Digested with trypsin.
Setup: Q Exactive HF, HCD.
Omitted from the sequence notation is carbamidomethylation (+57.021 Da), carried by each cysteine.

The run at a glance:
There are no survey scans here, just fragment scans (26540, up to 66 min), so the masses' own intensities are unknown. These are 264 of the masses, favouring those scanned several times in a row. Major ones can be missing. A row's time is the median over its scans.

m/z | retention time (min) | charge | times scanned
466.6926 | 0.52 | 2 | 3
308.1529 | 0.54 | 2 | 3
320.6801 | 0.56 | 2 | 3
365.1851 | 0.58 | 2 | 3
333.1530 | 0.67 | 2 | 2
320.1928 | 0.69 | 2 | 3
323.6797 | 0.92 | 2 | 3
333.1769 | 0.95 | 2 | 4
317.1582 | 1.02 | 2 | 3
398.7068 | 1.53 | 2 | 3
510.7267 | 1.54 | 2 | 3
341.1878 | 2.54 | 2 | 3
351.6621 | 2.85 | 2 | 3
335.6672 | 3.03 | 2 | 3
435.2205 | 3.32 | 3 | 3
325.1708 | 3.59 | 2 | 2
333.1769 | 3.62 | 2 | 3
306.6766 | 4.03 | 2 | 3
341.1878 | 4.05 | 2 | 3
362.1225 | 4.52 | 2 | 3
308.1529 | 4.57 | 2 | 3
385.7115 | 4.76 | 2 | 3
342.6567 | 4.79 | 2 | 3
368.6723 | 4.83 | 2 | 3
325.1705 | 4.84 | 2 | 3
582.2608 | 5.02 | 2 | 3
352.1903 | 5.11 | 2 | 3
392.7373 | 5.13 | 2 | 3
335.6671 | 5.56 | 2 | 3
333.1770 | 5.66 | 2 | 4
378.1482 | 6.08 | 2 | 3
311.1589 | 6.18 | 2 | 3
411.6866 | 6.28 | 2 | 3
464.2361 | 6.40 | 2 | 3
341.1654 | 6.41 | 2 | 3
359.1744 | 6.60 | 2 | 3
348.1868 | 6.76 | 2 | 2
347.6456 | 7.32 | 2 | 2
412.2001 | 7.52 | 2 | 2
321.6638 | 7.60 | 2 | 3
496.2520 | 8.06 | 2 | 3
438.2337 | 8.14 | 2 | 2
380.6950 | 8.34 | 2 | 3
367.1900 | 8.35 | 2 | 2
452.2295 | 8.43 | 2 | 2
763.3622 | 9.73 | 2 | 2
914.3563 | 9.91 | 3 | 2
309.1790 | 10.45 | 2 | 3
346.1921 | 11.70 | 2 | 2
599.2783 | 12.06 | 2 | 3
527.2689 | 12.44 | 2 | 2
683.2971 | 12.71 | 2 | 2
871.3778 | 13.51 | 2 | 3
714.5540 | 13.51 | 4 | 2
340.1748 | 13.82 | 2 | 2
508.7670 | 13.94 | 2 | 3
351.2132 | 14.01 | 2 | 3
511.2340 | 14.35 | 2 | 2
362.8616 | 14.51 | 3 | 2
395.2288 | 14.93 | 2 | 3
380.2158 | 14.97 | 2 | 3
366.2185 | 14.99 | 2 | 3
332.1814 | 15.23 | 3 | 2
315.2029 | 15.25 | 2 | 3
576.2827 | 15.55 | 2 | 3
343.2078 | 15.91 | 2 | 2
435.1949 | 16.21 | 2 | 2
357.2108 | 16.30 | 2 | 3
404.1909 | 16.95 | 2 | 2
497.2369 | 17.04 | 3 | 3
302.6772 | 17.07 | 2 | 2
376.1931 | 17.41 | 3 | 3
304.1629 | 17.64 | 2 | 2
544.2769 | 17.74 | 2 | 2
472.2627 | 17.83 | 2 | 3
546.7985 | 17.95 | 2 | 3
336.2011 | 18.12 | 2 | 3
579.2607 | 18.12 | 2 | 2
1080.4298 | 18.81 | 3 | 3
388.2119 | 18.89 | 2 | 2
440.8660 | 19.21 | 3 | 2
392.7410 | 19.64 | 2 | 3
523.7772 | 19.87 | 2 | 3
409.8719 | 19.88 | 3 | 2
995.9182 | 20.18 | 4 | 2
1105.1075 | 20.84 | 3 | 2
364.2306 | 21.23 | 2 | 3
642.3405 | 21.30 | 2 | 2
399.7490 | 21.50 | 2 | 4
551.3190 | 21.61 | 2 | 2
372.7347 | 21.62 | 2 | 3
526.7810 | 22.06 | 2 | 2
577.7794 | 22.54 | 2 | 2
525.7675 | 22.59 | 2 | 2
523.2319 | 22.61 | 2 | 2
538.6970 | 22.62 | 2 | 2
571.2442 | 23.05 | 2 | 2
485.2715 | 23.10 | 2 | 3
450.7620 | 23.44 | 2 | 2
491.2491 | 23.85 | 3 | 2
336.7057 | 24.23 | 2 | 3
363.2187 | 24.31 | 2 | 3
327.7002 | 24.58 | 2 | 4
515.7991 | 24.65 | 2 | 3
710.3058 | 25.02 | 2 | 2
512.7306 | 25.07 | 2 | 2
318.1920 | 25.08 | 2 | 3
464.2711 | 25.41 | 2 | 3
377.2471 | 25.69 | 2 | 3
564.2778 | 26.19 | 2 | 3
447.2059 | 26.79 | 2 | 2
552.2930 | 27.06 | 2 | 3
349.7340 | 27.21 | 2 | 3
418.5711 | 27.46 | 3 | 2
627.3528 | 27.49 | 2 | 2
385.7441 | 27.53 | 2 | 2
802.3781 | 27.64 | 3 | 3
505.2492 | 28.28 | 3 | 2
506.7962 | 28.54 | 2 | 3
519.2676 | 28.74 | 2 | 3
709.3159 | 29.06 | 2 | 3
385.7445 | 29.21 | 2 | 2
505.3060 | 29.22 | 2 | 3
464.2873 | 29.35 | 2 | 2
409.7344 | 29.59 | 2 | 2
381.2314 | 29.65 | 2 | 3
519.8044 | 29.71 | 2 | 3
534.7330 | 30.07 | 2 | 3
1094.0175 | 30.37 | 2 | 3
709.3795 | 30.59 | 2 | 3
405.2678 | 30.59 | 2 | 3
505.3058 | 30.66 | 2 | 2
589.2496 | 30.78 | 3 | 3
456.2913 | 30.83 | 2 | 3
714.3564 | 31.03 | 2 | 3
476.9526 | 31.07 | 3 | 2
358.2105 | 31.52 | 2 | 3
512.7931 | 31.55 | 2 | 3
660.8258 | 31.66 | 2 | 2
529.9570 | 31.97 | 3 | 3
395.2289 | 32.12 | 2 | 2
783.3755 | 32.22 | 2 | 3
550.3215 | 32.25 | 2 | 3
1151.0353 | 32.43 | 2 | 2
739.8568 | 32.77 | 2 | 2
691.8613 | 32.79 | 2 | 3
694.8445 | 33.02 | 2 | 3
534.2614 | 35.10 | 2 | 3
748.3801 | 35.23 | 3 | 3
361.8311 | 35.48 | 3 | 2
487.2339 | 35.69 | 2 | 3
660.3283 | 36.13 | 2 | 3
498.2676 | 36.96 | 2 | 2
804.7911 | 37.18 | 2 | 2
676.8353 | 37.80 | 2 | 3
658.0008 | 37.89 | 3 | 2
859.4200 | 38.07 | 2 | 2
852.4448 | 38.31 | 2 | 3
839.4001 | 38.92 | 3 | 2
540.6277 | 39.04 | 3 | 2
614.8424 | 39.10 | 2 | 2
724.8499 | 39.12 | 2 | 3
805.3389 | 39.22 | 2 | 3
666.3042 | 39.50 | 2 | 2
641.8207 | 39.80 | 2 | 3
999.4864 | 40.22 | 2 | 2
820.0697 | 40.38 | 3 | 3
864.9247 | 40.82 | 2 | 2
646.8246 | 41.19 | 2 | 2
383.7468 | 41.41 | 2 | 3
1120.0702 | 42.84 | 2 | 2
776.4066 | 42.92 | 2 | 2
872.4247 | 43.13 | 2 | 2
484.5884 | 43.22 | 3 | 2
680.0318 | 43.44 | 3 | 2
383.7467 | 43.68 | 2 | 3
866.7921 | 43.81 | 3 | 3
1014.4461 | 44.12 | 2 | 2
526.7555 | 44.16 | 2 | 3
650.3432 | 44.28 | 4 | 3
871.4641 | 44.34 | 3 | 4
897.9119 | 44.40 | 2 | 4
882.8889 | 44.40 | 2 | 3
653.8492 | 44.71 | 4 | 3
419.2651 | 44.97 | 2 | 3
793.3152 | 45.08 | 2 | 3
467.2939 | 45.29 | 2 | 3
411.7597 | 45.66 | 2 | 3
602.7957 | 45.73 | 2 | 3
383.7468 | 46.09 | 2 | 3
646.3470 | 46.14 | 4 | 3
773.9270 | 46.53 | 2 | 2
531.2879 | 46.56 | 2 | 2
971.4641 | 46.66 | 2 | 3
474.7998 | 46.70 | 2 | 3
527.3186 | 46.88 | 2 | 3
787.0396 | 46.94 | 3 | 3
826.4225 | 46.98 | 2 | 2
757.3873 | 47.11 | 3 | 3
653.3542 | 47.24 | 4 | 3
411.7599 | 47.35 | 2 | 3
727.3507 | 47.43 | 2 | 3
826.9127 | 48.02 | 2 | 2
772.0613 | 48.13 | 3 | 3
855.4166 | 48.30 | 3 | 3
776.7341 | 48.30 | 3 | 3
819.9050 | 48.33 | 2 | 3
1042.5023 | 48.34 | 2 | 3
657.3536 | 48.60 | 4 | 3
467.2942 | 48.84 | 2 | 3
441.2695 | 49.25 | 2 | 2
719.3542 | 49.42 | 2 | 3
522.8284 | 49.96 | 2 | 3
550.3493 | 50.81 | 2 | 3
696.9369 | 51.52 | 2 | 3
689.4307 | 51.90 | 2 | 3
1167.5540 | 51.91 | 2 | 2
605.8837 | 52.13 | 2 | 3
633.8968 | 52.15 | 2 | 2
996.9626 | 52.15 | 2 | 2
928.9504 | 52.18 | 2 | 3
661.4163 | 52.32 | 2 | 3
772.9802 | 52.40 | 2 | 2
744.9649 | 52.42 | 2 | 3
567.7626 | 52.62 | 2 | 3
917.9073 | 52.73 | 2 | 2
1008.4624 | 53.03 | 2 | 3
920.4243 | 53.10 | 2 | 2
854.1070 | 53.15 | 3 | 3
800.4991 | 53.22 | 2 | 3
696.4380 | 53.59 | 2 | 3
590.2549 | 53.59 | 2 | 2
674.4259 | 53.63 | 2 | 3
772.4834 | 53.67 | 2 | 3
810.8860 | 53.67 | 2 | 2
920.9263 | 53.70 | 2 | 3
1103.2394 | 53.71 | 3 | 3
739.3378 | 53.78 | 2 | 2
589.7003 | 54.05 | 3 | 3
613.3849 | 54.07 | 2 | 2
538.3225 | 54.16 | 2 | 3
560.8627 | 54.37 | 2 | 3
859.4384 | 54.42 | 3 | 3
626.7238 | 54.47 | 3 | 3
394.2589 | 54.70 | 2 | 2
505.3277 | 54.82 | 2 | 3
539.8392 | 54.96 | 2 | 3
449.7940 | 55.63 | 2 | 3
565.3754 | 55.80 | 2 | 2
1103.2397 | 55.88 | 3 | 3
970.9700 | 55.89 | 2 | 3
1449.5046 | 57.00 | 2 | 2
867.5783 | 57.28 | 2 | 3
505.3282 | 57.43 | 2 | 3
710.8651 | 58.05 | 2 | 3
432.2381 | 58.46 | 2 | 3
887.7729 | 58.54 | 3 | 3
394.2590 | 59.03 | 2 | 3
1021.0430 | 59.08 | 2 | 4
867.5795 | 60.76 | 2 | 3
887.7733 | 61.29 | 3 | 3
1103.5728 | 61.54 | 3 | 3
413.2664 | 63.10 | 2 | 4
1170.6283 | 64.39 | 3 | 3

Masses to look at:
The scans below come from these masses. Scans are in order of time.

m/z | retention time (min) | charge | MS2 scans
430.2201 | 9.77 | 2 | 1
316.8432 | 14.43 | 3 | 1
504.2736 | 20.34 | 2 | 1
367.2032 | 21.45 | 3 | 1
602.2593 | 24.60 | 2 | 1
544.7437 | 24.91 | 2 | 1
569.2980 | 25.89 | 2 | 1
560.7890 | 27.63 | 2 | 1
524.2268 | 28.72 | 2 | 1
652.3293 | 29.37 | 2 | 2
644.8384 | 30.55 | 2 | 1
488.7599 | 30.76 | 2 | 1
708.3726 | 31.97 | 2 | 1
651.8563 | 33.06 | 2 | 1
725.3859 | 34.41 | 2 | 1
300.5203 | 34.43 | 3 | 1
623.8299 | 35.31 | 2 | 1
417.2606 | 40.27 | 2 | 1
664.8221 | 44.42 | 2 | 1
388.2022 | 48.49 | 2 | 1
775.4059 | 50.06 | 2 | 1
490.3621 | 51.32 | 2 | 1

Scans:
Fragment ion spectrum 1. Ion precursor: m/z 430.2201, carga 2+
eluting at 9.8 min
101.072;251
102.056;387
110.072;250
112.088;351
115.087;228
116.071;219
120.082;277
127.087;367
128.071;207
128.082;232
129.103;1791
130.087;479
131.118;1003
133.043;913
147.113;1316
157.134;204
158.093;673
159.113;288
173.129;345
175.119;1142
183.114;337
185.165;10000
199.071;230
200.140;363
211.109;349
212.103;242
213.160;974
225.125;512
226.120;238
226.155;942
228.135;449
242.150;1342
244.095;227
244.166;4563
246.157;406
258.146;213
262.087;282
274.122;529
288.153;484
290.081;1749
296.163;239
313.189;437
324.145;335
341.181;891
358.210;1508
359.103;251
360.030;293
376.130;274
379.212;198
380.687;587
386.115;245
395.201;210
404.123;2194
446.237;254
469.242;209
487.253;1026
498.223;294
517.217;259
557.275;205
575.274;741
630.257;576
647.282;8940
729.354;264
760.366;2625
Proposed sequence: VICENPK
Match confidence: 99%
Fragment ions:
imm E	102.056
y1-18	129.103
y1-17	130.087
imm C(cam)	133.043
y1	147.113
a2	185.165
internal NP	212.103
b2	213.160
y2-18	226.155
internal EN	244.095
y2	244.166
internal CE-28	262.087
internal IC	274.122
internal CE	290.081
y5^2	324.145
y3-17	341.181
y3	358.210
y6^2	380.687
internal CEN-18	386.115
internal CEN	404.123
y4-18	469.242
y4	487.253
y5-17	630.257
y5	647.282
y6	760.366

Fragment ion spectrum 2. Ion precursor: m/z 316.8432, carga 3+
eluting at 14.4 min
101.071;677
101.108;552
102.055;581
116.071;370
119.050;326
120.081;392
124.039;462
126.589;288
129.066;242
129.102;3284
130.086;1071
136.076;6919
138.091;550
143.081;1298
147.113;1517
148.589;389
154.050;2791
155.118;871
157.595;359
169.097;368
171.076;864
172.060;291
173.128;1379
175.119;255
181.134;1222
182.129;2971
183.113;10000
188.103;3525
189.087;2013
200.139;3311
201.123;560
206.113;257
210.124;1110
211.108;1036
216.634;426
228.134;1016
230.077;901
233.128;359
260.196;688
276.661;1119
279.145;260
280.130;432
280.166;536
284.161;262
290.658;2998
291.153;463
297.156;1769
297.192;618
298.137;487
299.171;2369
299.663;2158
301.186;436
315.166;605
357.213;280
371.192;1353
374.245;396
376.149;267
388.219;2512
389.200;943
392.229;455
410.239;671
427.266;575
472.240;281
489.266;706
Proposed sequence: KAPYDNLK
Match confidence: 98%
Fragment ions:
a1	101.108
y1-18	129.102
y1-17	130.086
imm Y	136.076
y1	147.113
b2-18	182.129
b2-17	183.113
b2	200.139
y2	260.196
b3-17	280.166
b3	297.192
y3-17	357.213
internal PYD	376.149
y4-17	472.240
y4	489.266

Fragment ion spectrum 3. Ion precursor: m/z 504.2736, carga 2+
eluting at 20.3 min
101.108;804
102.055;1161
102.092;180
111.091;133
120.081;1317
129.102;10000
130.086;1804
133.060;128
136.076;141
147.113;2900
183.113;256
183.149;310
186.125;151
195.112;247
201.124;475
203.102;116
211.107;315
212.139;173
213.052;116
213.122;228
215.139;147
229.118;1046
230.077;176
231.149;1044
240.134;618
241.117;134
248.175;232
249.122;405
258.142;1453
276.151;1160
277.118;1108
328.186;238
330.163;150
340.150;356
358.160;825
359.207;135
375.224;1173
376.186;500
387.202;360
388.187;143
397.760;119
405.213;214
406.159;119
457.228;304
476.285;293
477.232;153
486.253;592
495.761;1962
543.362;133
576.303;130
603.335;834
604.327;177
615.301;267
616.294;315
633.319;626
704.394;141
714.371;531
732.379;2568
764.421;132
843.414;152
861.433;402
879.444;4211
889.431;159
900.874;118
Proposed sequence: KFEVEVEK
Match confidence: 99%
Fragment ions:
a1	101.108
imm E	102.055
imm F	120.081
y1-18	129.102
y1-17	130.086
y1	147.113
internal EV-28	201.124
internal EV-18	211.107
internal EV	229.118
a2	248.175
internal FE-28	249.122
y2-18	258.142
y2	276.151
internal FE	277.118
internal VEV	328.186
internal EVE-18	340.150
internal EVE	358.160
y3	375.224
internal FEV	376.186
b3-18	387.202
b3-17	388.187
b3	405.213
internal EVEV	457.228
y4-18	486.253
precursor-17^2	495.761
y5	603.335
b5-17	616.294
b5	633.319
b7	861.433
y7	879.444

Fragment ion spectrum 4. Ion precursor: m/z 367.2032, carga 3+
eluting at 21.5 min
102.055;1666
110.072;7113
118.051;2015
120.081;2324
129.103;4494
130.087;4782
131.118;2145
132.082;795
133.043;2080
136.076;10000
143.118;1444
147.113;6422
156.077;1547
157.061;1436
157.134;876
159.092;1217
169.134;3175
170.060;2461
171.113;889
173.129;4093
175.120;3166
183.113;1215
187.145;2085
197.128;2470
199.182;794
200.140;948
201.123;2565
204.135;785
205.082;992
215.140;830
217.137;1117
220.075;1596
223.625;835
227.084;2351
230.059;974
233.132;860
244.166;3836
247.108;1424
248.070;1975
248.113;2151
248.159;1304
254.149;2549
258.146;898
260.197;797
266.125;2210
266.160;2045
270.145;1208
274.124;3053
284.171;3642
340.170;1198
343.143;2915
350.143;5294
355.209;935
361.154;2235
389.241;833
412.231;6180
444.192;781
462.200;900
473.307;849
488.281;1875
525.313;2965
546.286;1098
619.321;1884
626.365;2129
Proposed sequence: LCSITIGAHK
Match confidence: 99%
Fragment ions:
imm H	110.072
y1-18	129.103
y1-17	130.087
imm C(cam)	133.043
y1	147.113
internal GAH	266.125
y2-18	266.160
b2	274.124
y2	284.171
b3-18	343.143
y3	355.209
b3	361.154
y4	412.231
internal CSIT	462.200
y5	525.313
y6	626.365

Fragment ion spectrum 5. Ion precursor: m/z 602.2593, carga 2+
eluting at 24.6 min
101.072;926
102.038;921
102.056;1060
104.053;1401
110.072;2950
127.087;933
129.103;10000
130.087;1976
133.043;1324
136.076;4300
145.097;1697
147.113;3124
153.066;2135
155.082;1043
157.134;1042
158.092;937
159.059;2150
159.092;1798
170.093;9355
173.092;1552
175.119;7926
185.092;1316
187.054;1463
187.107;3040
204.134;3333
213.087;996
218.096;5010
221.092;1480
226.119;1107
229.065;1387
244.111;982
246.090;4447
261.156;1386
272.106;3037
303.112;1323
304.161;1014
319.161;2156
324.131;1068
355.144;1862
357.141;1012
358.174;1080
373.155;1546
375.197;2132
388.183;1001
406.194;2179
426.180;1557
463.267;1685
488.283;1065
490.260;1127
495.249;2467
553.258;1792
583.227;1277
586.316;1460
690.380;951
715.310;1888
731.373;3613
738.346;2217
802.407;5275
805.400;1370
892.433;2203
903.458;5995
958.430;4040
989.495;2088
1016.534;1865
Proposed sequence: NMGYGQFSN(+0.98)GK
Match confidence: 99%
Fragment ions:
imm Q	101.072
imm M	104.053
y1-18	129.103
y1-17	130.087
imm Y	136.076
y1	147.113
y2-17	187.107
y2	204.134
a2	218.096
b2-17	229.065
b2	246.090
b3	303.112
y3	319.161
y4-18	388.183
y4	406.194
y5	553.258
y7	738.346
y9	958.430

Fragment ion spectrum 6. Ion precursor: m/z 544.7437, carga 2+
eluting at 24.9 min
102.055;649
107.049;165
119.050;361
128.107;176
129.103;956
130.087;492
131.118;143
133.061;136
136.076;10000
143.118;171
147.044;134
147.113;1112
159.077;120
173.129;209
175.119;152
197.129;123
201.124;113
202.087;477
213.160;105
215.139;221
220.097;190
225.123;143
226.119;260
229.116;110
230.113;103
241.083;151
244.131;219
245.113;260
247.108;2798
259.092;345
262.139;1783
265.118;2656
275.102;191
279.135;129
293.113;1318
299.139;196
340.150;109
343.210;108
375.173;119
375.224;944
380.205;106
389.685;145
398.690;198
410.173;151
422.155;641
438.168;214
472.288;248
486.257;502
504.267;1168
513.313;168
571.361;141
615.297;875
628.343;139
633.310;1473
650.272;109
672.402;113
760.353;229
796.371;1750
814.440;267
Proposed sequence: EYYEELDK
Match confidence: 99%
Fragment ions:
a1	102.055
y1-18	129.103
y1-17	130.087
imm Y	136.076
y1	147.113
internal LD-28	201.124
internal LD	229.116
internal EE-18	241.083
y2-18	244.131
y2-17	245.113
internal EE	259.092
y2	262.139
a2	265.118
b2-18	275.102
b2	293.113
y3	375.224
y6-18^2	389.685
y6^2	398.690
internal YEE	422.155
b3-18	438.168
y4-18	486.257
y4	504.267
y5-18	615.297
y5	633.310
y6	796.371

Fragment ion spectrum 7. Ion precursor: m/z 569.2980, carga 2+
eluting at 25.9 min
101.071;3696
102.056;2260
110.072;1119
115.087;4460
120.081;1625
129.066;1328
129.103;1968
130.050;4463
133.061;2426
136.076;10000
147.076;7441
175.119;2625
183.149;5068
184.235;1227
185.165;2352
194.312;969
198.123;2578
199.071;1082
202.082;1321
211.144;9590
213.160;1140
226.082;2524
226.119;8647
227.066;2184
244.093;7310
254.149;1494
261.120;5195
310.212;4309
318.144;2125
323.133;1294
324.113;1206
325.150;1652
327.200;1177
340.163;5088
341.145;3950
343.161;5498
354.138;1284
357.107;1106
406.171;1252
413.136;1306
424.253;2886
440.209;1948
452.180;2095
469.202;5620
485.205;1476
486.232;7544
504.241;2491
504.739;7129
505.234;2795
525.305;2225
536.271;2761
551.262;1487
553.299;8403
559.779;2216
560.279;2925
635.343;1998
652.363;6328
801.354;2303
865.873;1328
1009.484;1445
Proposed sequence: PLVNEVPQNQ
Match confidence: 99%
Fragment ions:
imm Q	101.071
imm E	102.056
y1-18	129.066
y1-17	130.050
y1	147.076
a2	183.149
internal LV-28	185.165
internal PQ-28	198.123
b2	211.144
internal LV	213.160
internal PQ	226.119
y2-17	244.093
y2	261.120
b3	310.212
internal VNE-18	325.150
internal LVN	327.200
internal PQN	340.163
internal VNE	343.161
b4	424.253
y4-17	469.202
y4	486.232
a5	525.305
b5-17	536.271
b5	553.299
b6-17	635.343
b6	652.363

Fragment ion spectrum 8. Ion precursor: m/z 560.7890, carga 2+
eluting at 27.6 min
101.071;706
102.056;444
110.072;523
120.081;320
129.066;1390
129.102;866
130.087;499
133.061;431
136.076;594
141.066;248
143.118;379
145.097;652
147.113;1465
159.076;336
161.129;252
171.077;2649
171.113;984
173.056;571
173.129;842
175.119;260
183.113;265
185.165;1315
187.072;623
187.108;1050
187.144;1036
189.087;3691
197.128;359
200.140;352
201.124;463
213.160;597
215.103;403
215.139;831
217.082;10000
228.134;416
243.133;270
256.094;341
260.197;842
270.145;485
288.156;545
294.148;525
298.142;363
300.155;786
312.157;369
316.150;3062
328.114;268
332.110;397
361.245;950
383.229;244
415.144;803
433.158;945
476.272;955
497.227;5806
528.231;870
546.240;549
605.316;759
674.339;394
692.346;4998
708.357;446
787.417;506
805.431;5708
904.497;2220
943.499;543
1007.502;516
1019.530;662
Proposed sequence: TDVLSEDTIK
Match confidence: 99%
Fragment ions:
imm E	102.056
y1-18	129.102
y1-17	130.087
y1	147.113
internal LS-28	173.129
internal LS-18	183.113
internal VL-28	185.165
internal DV-28	187.108
internal TI-28	187.144
a2	189.087
internal TI-18	197.128
internal LS	201.124
internal VL	213.160
internal DV	215.103
internal TI	215.139
b2	217.082
y2	260.197
a3	288.156
b3-18	298.142
b3	316.150
internal SED	332.110
y3	361.245
internal SEDT	433.158
y4	476.272
y5	605.316
y6-18	674.339
y6	692.346
y7-18	787.417
y7	805.431
y8	904.497
y9	1019.530

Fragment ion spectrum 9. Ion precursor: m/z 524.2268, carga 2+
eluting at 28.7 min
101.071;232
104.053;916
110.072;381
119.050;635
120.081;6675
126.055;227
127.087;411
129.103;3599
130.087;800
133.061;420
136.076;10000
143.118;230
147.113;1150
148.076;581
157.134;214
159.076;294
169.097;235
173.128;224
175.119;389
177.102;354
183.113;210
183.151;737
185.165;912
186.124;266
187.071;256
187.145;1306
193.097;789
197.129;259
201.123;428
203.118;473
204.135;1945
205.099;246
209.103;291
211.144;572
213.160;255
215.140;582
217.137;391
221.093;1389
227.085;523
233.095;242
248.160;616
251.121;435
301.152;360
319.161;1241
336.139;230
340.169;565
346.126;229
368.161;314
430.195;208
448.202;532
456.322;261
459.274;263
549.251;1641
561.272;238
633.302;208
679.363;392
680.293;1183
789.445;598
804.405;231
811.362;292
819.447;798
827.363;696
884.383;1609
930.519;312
Proposed sequence: YGFMTEDGK
Match confidence: 99%
Fragment ions:
imm M	104.053
imm F	120.081
y1-18	129.103
y1-17	130.087
imm Y	136.076
y1	147.113
internal GF-28	177.102
y2-18	186.124
a2	193.097
y2	204.135
internal GF	205.099
b2	221.093
internal MT	233.095
y3-18	301.152
y3	319.161
internal GFM	336.139
a3	340.169
internal TED	346.126
b3	368.161
y4-18	430.195
y4	448.202
y5	549.251
y6	680.293
y7	827.363
y8	884.383

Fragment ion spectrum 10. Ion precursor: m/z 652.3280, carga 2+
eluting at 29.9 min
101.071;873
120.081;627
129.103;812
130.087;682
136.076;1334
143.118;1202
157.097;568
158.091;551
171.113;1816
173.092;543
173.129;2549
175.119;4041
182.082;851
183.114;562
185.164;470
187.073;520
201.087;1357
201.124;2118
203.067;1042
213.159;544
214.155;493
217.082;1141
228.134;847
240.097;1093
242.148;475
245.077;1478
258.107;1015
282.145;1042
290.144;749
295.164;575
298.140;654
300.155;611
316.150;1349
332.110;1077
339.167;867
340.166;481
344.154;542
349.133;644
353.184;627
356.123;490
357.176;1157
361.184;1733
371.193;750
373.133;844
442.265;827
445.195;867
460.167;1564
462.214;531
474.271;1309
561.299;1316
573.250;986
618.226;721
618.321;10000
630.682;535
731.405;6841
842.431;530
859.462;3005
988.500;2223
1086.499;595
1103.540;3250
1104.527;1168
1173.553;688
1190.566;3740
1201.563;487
Proposed sequence: ISDEQLGSIADR
Match confidence: 99%
Fragment ions:
imm Q	101.071
internal LG-28	143.118
y1-17	158.091
internal LG	171.113
a2	173.129
y1	175.119
b2-18	183.114
internal AD	187.073
b2	201.124
internal SD	203.067
internal QL-28	214.155
internal DE-28	217.082
internal EQ-18	240.097
internal QL	242.148
internal DE	245.077
internal EQ	258.107
y2	290.144
b3-18	298.140
internal IAD	300.155
b3	316.150
internal SDE	332.110
y3-17	344.154
internal EQL-18	353.184
y3	361.184
internal EQL	371.193
internal DEQ	373.133
b4	445.195
internal SDEQ	460.167
y4	474.271
y5	561.299
b5	573.250
y6	618.321
y7	731.405
y8-17	842.431
y8	859.462
y9	988.500
y10-17	1086.499
y10	1103.540
y11-17	1173.553
y11	1190.566

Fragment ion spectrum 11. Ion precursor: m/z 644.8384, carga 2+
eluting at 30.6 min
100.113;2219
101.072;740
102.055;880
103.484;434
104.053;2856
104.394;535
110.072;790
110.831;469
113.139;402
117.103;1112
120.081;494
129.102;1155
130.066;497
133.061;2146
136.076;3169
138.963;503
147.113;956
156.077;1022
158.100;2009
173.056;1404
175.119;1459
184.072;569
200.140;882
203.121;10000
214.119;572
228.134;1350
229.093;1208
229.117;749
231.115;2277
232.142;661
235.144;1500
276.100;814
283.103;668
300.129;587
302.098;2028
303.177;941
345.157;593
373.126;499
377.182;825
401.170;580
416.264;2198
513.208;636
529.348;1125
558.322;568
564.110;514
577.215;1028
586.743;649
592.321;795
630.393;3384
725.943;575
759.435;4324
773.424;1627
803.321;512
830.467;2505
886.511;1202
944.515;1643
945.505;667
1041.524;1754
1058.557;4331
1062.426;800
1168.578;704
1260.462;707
Proposed sequence: MVNNAETILQR
Match confidence: 99%
Fragment ions:
imm Q	101.072
imm E	102.055
imm M	104.053
y1	175.119
a2	203.121
internal VN	214.119
internal NN	229.093
b2	231.115
internal NNA	300.129
y2	303.177
b3	345.157
y3	416.264
b5-17	513.208
y4	529.348
y5	630.393
y6	759.435
y7	830.467
y8	944.515
y9-17	1041.524
y9	1058.557

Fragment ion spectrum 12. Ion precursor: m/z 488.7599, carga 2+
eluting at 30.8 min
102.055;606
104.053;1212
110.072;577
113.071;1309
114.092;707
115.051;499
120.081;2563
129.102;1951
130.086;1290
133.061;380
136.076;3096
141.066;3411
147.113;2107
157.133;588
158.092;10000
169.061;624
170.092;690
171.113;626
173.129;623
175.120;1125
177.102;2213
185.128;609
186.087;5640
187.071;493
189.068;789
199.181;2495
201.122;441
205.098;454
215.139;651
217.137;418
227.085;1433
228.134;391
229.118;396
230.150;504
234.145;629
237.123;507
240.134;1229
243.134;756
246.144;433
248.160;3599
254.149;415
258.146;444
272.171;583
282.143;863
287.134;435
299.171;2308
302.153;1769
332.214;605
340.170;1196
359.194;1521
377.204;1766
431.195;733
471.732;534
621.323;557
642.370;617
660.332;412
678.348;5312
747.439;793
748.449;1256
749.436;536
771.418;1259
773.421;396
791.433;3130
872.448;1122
Proposed sequence: NALGMIETK
Match confidence: 99%
Fragment ions:
imm E	102.055
imm M	104.053
y1-18	129.102
y1-17	130.086
y1	147.113
internal AL-28	157.133
a2	158.092
b2-17	169.061
internal LG	171.113
internal AL	185.128
b2	186.087
internal GM	189.068
internal IE-28	215.139
y2-18	230.150
internal IE	243.134
y2	248.160
b3-17	282.143
b3	299.171
internal LGM	302.153
y3-18	359.194
y3	377.204
internal GMIE	431.195
y5	621.323
y6-18	660.332
y6	678.348
y7-18	773.421
y7	791.433

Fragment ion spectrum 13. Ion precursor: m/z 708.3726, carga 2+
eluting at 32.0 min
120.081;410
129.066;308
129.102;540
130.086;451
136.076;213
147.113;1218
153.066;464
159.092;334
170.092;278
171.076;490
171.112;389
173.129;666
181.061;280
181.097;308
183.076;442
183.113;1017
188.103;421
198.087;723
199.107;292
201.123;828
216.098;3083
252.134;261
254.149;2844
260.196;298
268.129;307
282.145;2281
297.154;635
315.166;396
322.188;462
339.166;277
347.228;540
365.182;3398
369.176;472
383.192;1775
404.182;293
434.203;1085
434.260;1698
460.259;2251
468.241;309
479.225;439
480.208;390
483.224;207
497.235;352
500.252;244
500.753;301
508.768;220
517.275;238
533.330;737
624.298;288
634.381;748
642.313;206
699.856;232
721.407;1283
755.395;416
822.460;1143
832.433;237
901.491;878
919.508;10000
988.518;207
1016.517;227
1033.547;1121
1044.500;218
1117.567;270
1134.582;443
Proposed sequence: (-17.03)-QAVTNPTSTVSSIK
Match confidence: 99%
Fragment ions:
y1-18	129.102
y1-17	130.086
y1	147.113
internal AV	171.112
internal VT-28	173.129
internal PT-18	181.097
b2	183.076
internal VT-18	183.113
internal TN-28	188.103
internal TN-18	198.087
internal PT	199.107
internal VT	201.123
internal TN	216.098
a3	254.149
y2	260.196
b3	282.145
internal VTN-18	297.154
internal VTN	315.166
y3	347.228
b4-18	365.182
b4	383.192
y4	434.260
y9^2	460.259
b5-18	479.225
b5-17	480.208
b5	497.235
y10-17^2	508.768
y10^2	517.275
y5	533.330
y6	634.381
precursor-17^2	699.856
y7	721.407
y8	822.460
y9-18	901.491
y9	919.508
y10-17	1016.517
y10	1033.547
y11-17	1117.567

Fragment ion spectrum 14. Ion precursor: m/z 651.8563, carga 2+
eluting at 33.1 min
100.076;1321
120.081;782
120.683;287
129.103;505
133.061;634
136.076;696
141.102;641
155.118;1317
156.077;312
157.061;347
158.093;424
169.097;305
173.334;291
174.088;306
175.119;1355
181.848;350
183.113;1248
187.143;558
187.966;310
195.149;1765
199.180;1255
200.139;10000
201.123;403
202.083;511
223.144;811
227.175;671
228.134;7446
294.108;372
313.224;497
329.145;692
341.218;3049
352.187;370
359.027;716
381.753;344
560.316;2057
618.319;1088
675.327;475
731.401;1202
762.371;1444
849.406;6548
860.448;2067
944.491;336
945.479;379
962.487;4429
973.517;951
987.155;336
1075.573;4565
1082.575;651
Proposed sequence: NILISSDGNTLR
Match confidence: 90%
Fragment ions:
y1-17	158.093
y1	175.119
internal IS-18	183.113
internal IL-28	199.180
a2	200.139
internal IS	201.123
internal IL	227.175
b2	228.134
a3	313.224
b3	341.218
y5	560.316
y7	762.371
y8	849.406
y9	962.487
y10	1075.573

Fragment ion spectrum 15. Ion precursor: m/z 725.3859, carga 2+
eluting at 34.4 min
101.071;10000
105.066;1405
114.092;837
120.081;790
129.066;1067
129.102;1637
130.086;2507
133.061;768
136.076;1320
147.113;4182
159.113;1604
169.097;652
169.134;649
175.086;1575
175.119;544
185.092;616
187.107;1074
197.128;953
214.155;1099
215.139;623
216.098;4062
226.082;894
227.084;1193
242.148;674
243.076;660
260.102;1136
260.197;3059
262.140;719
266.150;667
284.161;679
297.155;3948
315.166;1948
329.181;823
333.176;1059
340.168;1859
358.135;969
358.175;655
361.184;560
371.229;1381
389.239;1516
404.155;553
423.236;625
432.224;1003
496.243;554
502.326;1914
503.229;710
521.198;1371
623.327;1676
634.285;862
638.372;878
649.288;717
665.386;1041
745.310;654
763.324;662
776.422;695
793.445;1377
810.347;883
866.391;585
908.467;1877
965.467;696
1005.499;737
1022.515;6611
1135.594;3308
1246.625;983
Proposed sequence: VSQINDQYIEIK
Match confidence: 99%
Fragment ions:
imm Q	101.071
y1-18	129.102
y1-17	130.086
imm Y	136.076
y1	147.113
a2	159.113
b2-18	169.097
b2	187.107
internal QI-28	214.155
internal SQ	216.098
internal QI	242.148
y2	260.197
b3-18	297.155
b3	315.166
internal SQI	329.181
internal NDQ	358.135
y3-18	371.229
y3	389.239
y4	502.326
internal NDQY	521.198
y10-18^2	623.327
y5	665.386
y6-17	776.422
y6	793.445
y7	908.467
y8	1022.515
y9	1135.594
y10-17	1246.625

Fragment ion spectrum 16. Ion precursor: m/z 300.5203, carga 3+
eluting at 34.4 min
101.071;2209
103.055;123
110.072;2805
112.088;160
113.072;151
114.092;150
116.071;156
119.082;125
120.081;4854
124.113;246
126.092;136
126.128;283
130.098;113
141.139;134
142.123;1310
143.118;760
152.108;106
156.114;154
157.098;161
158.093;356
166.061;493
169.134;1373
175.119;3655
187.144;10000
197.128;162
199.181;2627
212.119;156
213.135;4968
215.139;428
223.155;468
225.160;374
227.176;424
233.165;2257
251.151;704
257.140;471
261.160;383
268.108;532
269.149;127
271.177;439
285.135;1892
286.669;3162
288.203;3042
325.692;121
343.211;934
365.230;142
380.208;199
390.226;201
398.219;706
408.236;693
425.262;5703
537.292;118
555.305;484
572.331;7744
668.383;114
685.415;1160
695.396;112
Proposed sequence: TIIFHLR
Match confidence: 99%
Fragment ions:
imm H	110.072
imm R-17	112.088
imm F	120.081
y1-17	158.093
y1	175.119
a2	187.144
b2-18	197.128
internal II-28	199.181
y3^2	213.135
b2	215.139
internal HL-28	223.155
internal II	227.176
internal IF-28	233.165
internal HL	251.151
internal FH-28	257.140
internal IF	261.160
y2-17	271.177
internal FH	285.135
y4^2	286.669
y2	288.203
y5^2	343.211
internal IFH	398.219
y3-17	408.236
y3	425.262
y4-17	555.305
y4	572.331
y5-17	668.383
y5	685.415

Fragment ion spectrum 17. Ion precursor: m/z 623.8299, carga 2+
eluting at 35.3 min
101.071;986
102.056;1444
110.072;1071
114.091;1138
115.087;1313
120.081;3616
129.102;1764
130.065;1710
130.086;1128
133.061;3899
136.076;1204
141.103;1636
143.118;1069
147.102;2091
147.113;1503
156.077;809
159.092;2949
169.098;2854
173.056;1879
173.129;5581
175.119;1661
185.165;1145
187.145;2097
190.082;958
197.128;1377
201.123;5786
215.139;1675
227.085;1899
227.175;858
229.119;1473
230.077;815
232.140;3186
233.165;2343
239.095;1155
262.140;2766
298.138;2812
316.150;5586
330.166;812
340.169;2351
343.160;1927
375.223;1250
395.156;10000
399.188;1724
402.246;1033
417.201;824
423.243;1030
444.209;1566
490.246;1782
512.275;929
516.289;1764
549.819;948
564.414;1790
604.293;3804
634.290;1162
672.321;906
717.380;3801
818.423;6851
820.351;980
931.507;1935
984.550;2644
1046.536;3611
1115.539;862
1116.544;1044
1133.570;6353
Proposed sequence: ISDLTINDIDK
Match confidence: 99%
Fragment ions:
y1-18	129.102
y1-17	130.086
y1	147.113
a2	173.129
internal LT-28	187.145
internal LT-18	197.128
b2	201.123
internal LT	215.139
internal DL	229.119
internal ND	230.077
y2	262.140
b3-18	298.138
b3	316.150
internal DLT	330.166
internal IND	343.160
y3	375.223
internal SDLT	417.201
internal TIND	444.209
y4	490.246
b5-18	512.275
y5	604.293
y6	717.380
y7	818.423
y8	931.507
y9	1046.536
y10-17	1116.544
y10	1133.570

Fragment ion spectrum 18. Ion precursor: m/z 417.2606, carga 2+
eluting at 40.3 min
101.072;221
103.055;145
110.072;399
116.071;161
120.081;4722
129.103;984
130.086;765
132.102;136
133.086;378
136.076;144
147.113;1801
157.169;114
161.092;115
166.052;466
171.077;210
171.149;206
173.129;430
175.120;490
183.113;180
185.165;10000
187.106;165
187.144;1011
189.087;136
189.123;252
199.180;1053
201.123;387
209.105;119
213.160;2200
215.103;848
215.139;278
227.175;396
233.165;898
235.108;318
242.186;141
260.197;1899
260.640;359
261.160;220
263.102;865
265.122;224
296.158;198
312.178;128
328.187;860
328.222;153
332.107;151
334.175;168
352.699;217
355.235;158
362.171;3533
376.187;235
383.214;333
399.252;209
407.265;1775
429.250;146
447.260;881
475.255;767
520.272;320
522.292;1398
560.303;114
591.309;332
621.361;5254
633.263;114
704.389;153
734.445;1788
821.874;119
Proposed sequence: VIVDFIK
Match confidence: 99%
Fragment ions:
imm F	120.081
y1-18	129.103
y1-17	130.086
y1	147.113
a2	185.165
internal VD-28	187.106
b2	213.160
internal VD	215.103
internal FI-28	233.165
internal DF-28	235.108
y2-18	242.186
y2	260.197
internal FI	261.160
internal DF	263.102
internal IVD	328.187
internal VDF	362.171
internal DFI	376.187
y3	407.265
internal IVDF	475.255
y4	522.292
y5	621.361
y6	734.445

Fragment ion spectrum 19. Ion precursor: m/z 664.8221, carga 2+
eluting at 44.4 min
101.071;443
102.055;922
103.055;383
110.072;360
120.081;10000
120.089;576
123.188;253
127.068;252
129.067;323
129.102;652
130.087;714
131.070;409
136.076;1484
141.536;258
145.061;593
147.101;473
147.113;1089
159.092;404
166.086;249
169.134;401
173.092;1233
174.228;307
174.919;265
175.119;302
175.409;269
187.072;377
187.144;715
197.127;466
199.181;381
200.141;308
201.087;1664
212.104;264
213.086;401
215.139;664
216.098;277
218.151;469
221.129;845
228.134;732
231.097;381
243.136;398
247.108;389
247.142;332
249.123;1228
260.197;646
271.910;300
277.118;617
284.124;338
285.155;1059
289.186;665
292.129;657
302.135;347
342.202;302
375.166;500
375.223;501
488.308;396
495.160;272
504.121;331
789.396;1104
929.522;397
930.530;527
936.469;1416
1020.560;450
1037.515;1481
Proposed sequence: SGFTFEELEAAK
Match confidence: 99%
Fragment ions:
imm E	102.055
imm F	120.081
y1-18	129.102
y1-17	130.087
b2	145.061
y1	147.113
internal EA-28	173.092
y2-18	200.141
internal EA	201.087
internal EL-28	215.139
y2	218.151
internal FT-28	221.129
internal EL	243.136
internal FT	249.123
internal FE	277.118
y3	289.186
b3	292.129
b4-18	375.166
y7	789.396
y8	936.469
y9	1037.515

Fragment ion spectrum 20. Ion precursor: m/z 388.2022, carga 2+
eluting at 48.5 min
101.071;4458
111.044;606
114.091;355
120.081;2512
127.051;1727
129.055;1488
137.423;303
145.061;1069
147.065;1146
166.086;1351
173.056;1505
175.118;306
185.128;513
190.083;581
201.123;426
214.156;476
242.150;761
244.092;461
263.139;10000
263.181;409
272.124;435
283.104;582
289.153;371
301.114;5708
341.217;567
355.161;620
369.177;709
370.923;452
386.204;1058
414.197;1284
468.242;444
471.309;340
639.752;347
Proposed sequence: GDQLVPF
Match confidence: 98%
Fragment ions:
imm Q	101.071
imm F	120.081
a2	145.061
y1	166.086
b2	173.056
internal QL-28	214.156
internal QL	242.150
internal DQ	244.092
y2	263.139
b3-18	283.104
b3	301.114
internal QLV	341.217
a4	386.204
b4	414.197

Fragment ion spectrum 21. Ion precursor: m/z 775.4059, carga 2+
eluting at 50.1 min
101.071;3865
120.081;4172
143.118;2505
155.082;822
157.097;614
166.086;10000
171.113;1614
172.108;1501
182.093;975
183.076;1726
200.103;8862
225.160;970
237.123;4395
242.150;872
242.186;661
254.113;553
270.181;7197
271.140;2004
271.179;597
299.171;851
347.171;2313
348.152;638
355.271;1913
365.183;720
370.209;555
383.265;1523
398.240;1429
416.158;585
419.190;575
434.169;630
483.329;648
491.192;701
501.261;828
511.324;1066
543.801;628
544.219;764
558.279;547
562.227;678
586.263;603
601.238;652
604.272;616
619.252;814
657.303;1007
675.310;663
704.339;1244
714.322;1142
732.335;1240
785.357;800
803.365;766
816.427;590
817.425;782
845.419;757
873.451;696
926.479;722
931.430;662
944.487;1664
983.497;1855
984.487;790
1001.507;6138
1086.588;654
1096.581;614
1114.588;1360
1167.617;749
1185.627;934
Proposed sequence: VGIIGAGTM(+15.99)GAGIAQAF
Match confidence: 99%
Fragment ions:
imm Q	101.071
imm F	120.081
internal GI-28	143.118
b2	157.097
y1	166.086
internal GI	171.113
internal AQ-28	172.108
internal AQ	200.103
y2	237.123
internal IGA	242.150
a3	242.186
b3	270.181
internal AQA	271.140
internal IGAG	299.171
y3-18	347.171
y3-17	348.152
a4	355.271
y3	365.183
internal GIAQ	370.209
b4	383.265
y4-17	419.190
a6	483.329
b6	511.324
b9	816.427
y9-64	817.425
b10	873.451
b11-18	926.479
b11	944.487
b12-18	983.497
b12	1001.507
b13-18	1096.581
b13	1114.588
b14-18	1167.617
b14	1185.627

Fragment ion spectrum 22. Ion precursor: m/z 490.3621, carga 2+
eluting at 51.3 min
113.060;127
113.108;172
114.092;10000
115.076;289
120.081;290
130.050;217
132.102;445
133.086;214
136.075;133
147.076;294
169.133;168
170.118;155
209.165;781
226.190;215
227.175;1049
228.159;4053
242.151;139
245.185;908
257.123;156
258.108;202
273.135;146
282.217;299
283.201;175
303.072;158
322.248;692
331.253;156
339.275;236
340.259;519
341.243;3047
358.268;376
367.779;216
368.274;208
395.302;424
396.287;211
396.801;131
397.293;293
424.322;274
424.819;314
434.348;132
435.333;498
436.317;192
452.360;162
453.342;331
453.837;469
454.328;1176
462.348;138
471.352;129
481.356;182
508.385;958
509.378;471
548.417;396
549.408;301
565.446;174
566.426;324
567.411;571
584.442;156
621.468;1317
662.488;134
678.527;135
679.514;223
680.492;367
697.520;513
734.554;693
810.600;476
Proposed sequence: no peptide assigned

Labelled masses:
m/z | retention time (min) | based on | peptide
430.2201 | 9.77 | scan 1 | VICENPK
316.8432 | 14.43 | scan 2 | KAPYDNLK
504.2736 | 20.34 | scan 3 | KFEVEVEK
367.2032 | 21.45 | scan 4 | LCSITIGAHK
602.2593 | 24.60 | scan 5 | NMGYGQFSN(+0.98)GK
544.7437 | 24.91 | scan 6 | EYYEELDK
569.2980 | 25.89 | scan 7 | PLVNEVPQNQ
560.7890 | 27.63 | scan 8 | TDVLSEDTIK
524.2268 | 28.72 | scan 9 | YGFMTEDGK
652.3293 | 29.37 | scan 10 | ISDEQLGSIADR
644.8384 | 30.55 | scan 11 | MVNNAETILQR
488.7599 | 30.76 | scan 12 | NALGMIETK
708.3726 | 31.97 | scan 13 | (-17.03)-QAVTNPTSTVSSIK
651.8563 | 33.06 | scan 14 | NILISSDGNTLR
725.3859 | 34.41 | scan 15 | VSQINDQYIEIK
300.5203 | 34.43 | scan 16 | TIIFHLR
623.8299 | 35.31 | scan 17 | ISDLTINDIDK
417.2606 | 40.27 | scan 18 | VIVDFIK
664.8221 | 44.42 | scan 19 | SGFTFEELEAAK
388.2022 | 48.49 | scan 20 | GDQLVPF
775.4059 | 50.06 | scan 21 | VGIIGAGTM(+15.99)GAGIAQAF
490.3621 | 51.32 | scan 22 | not assigned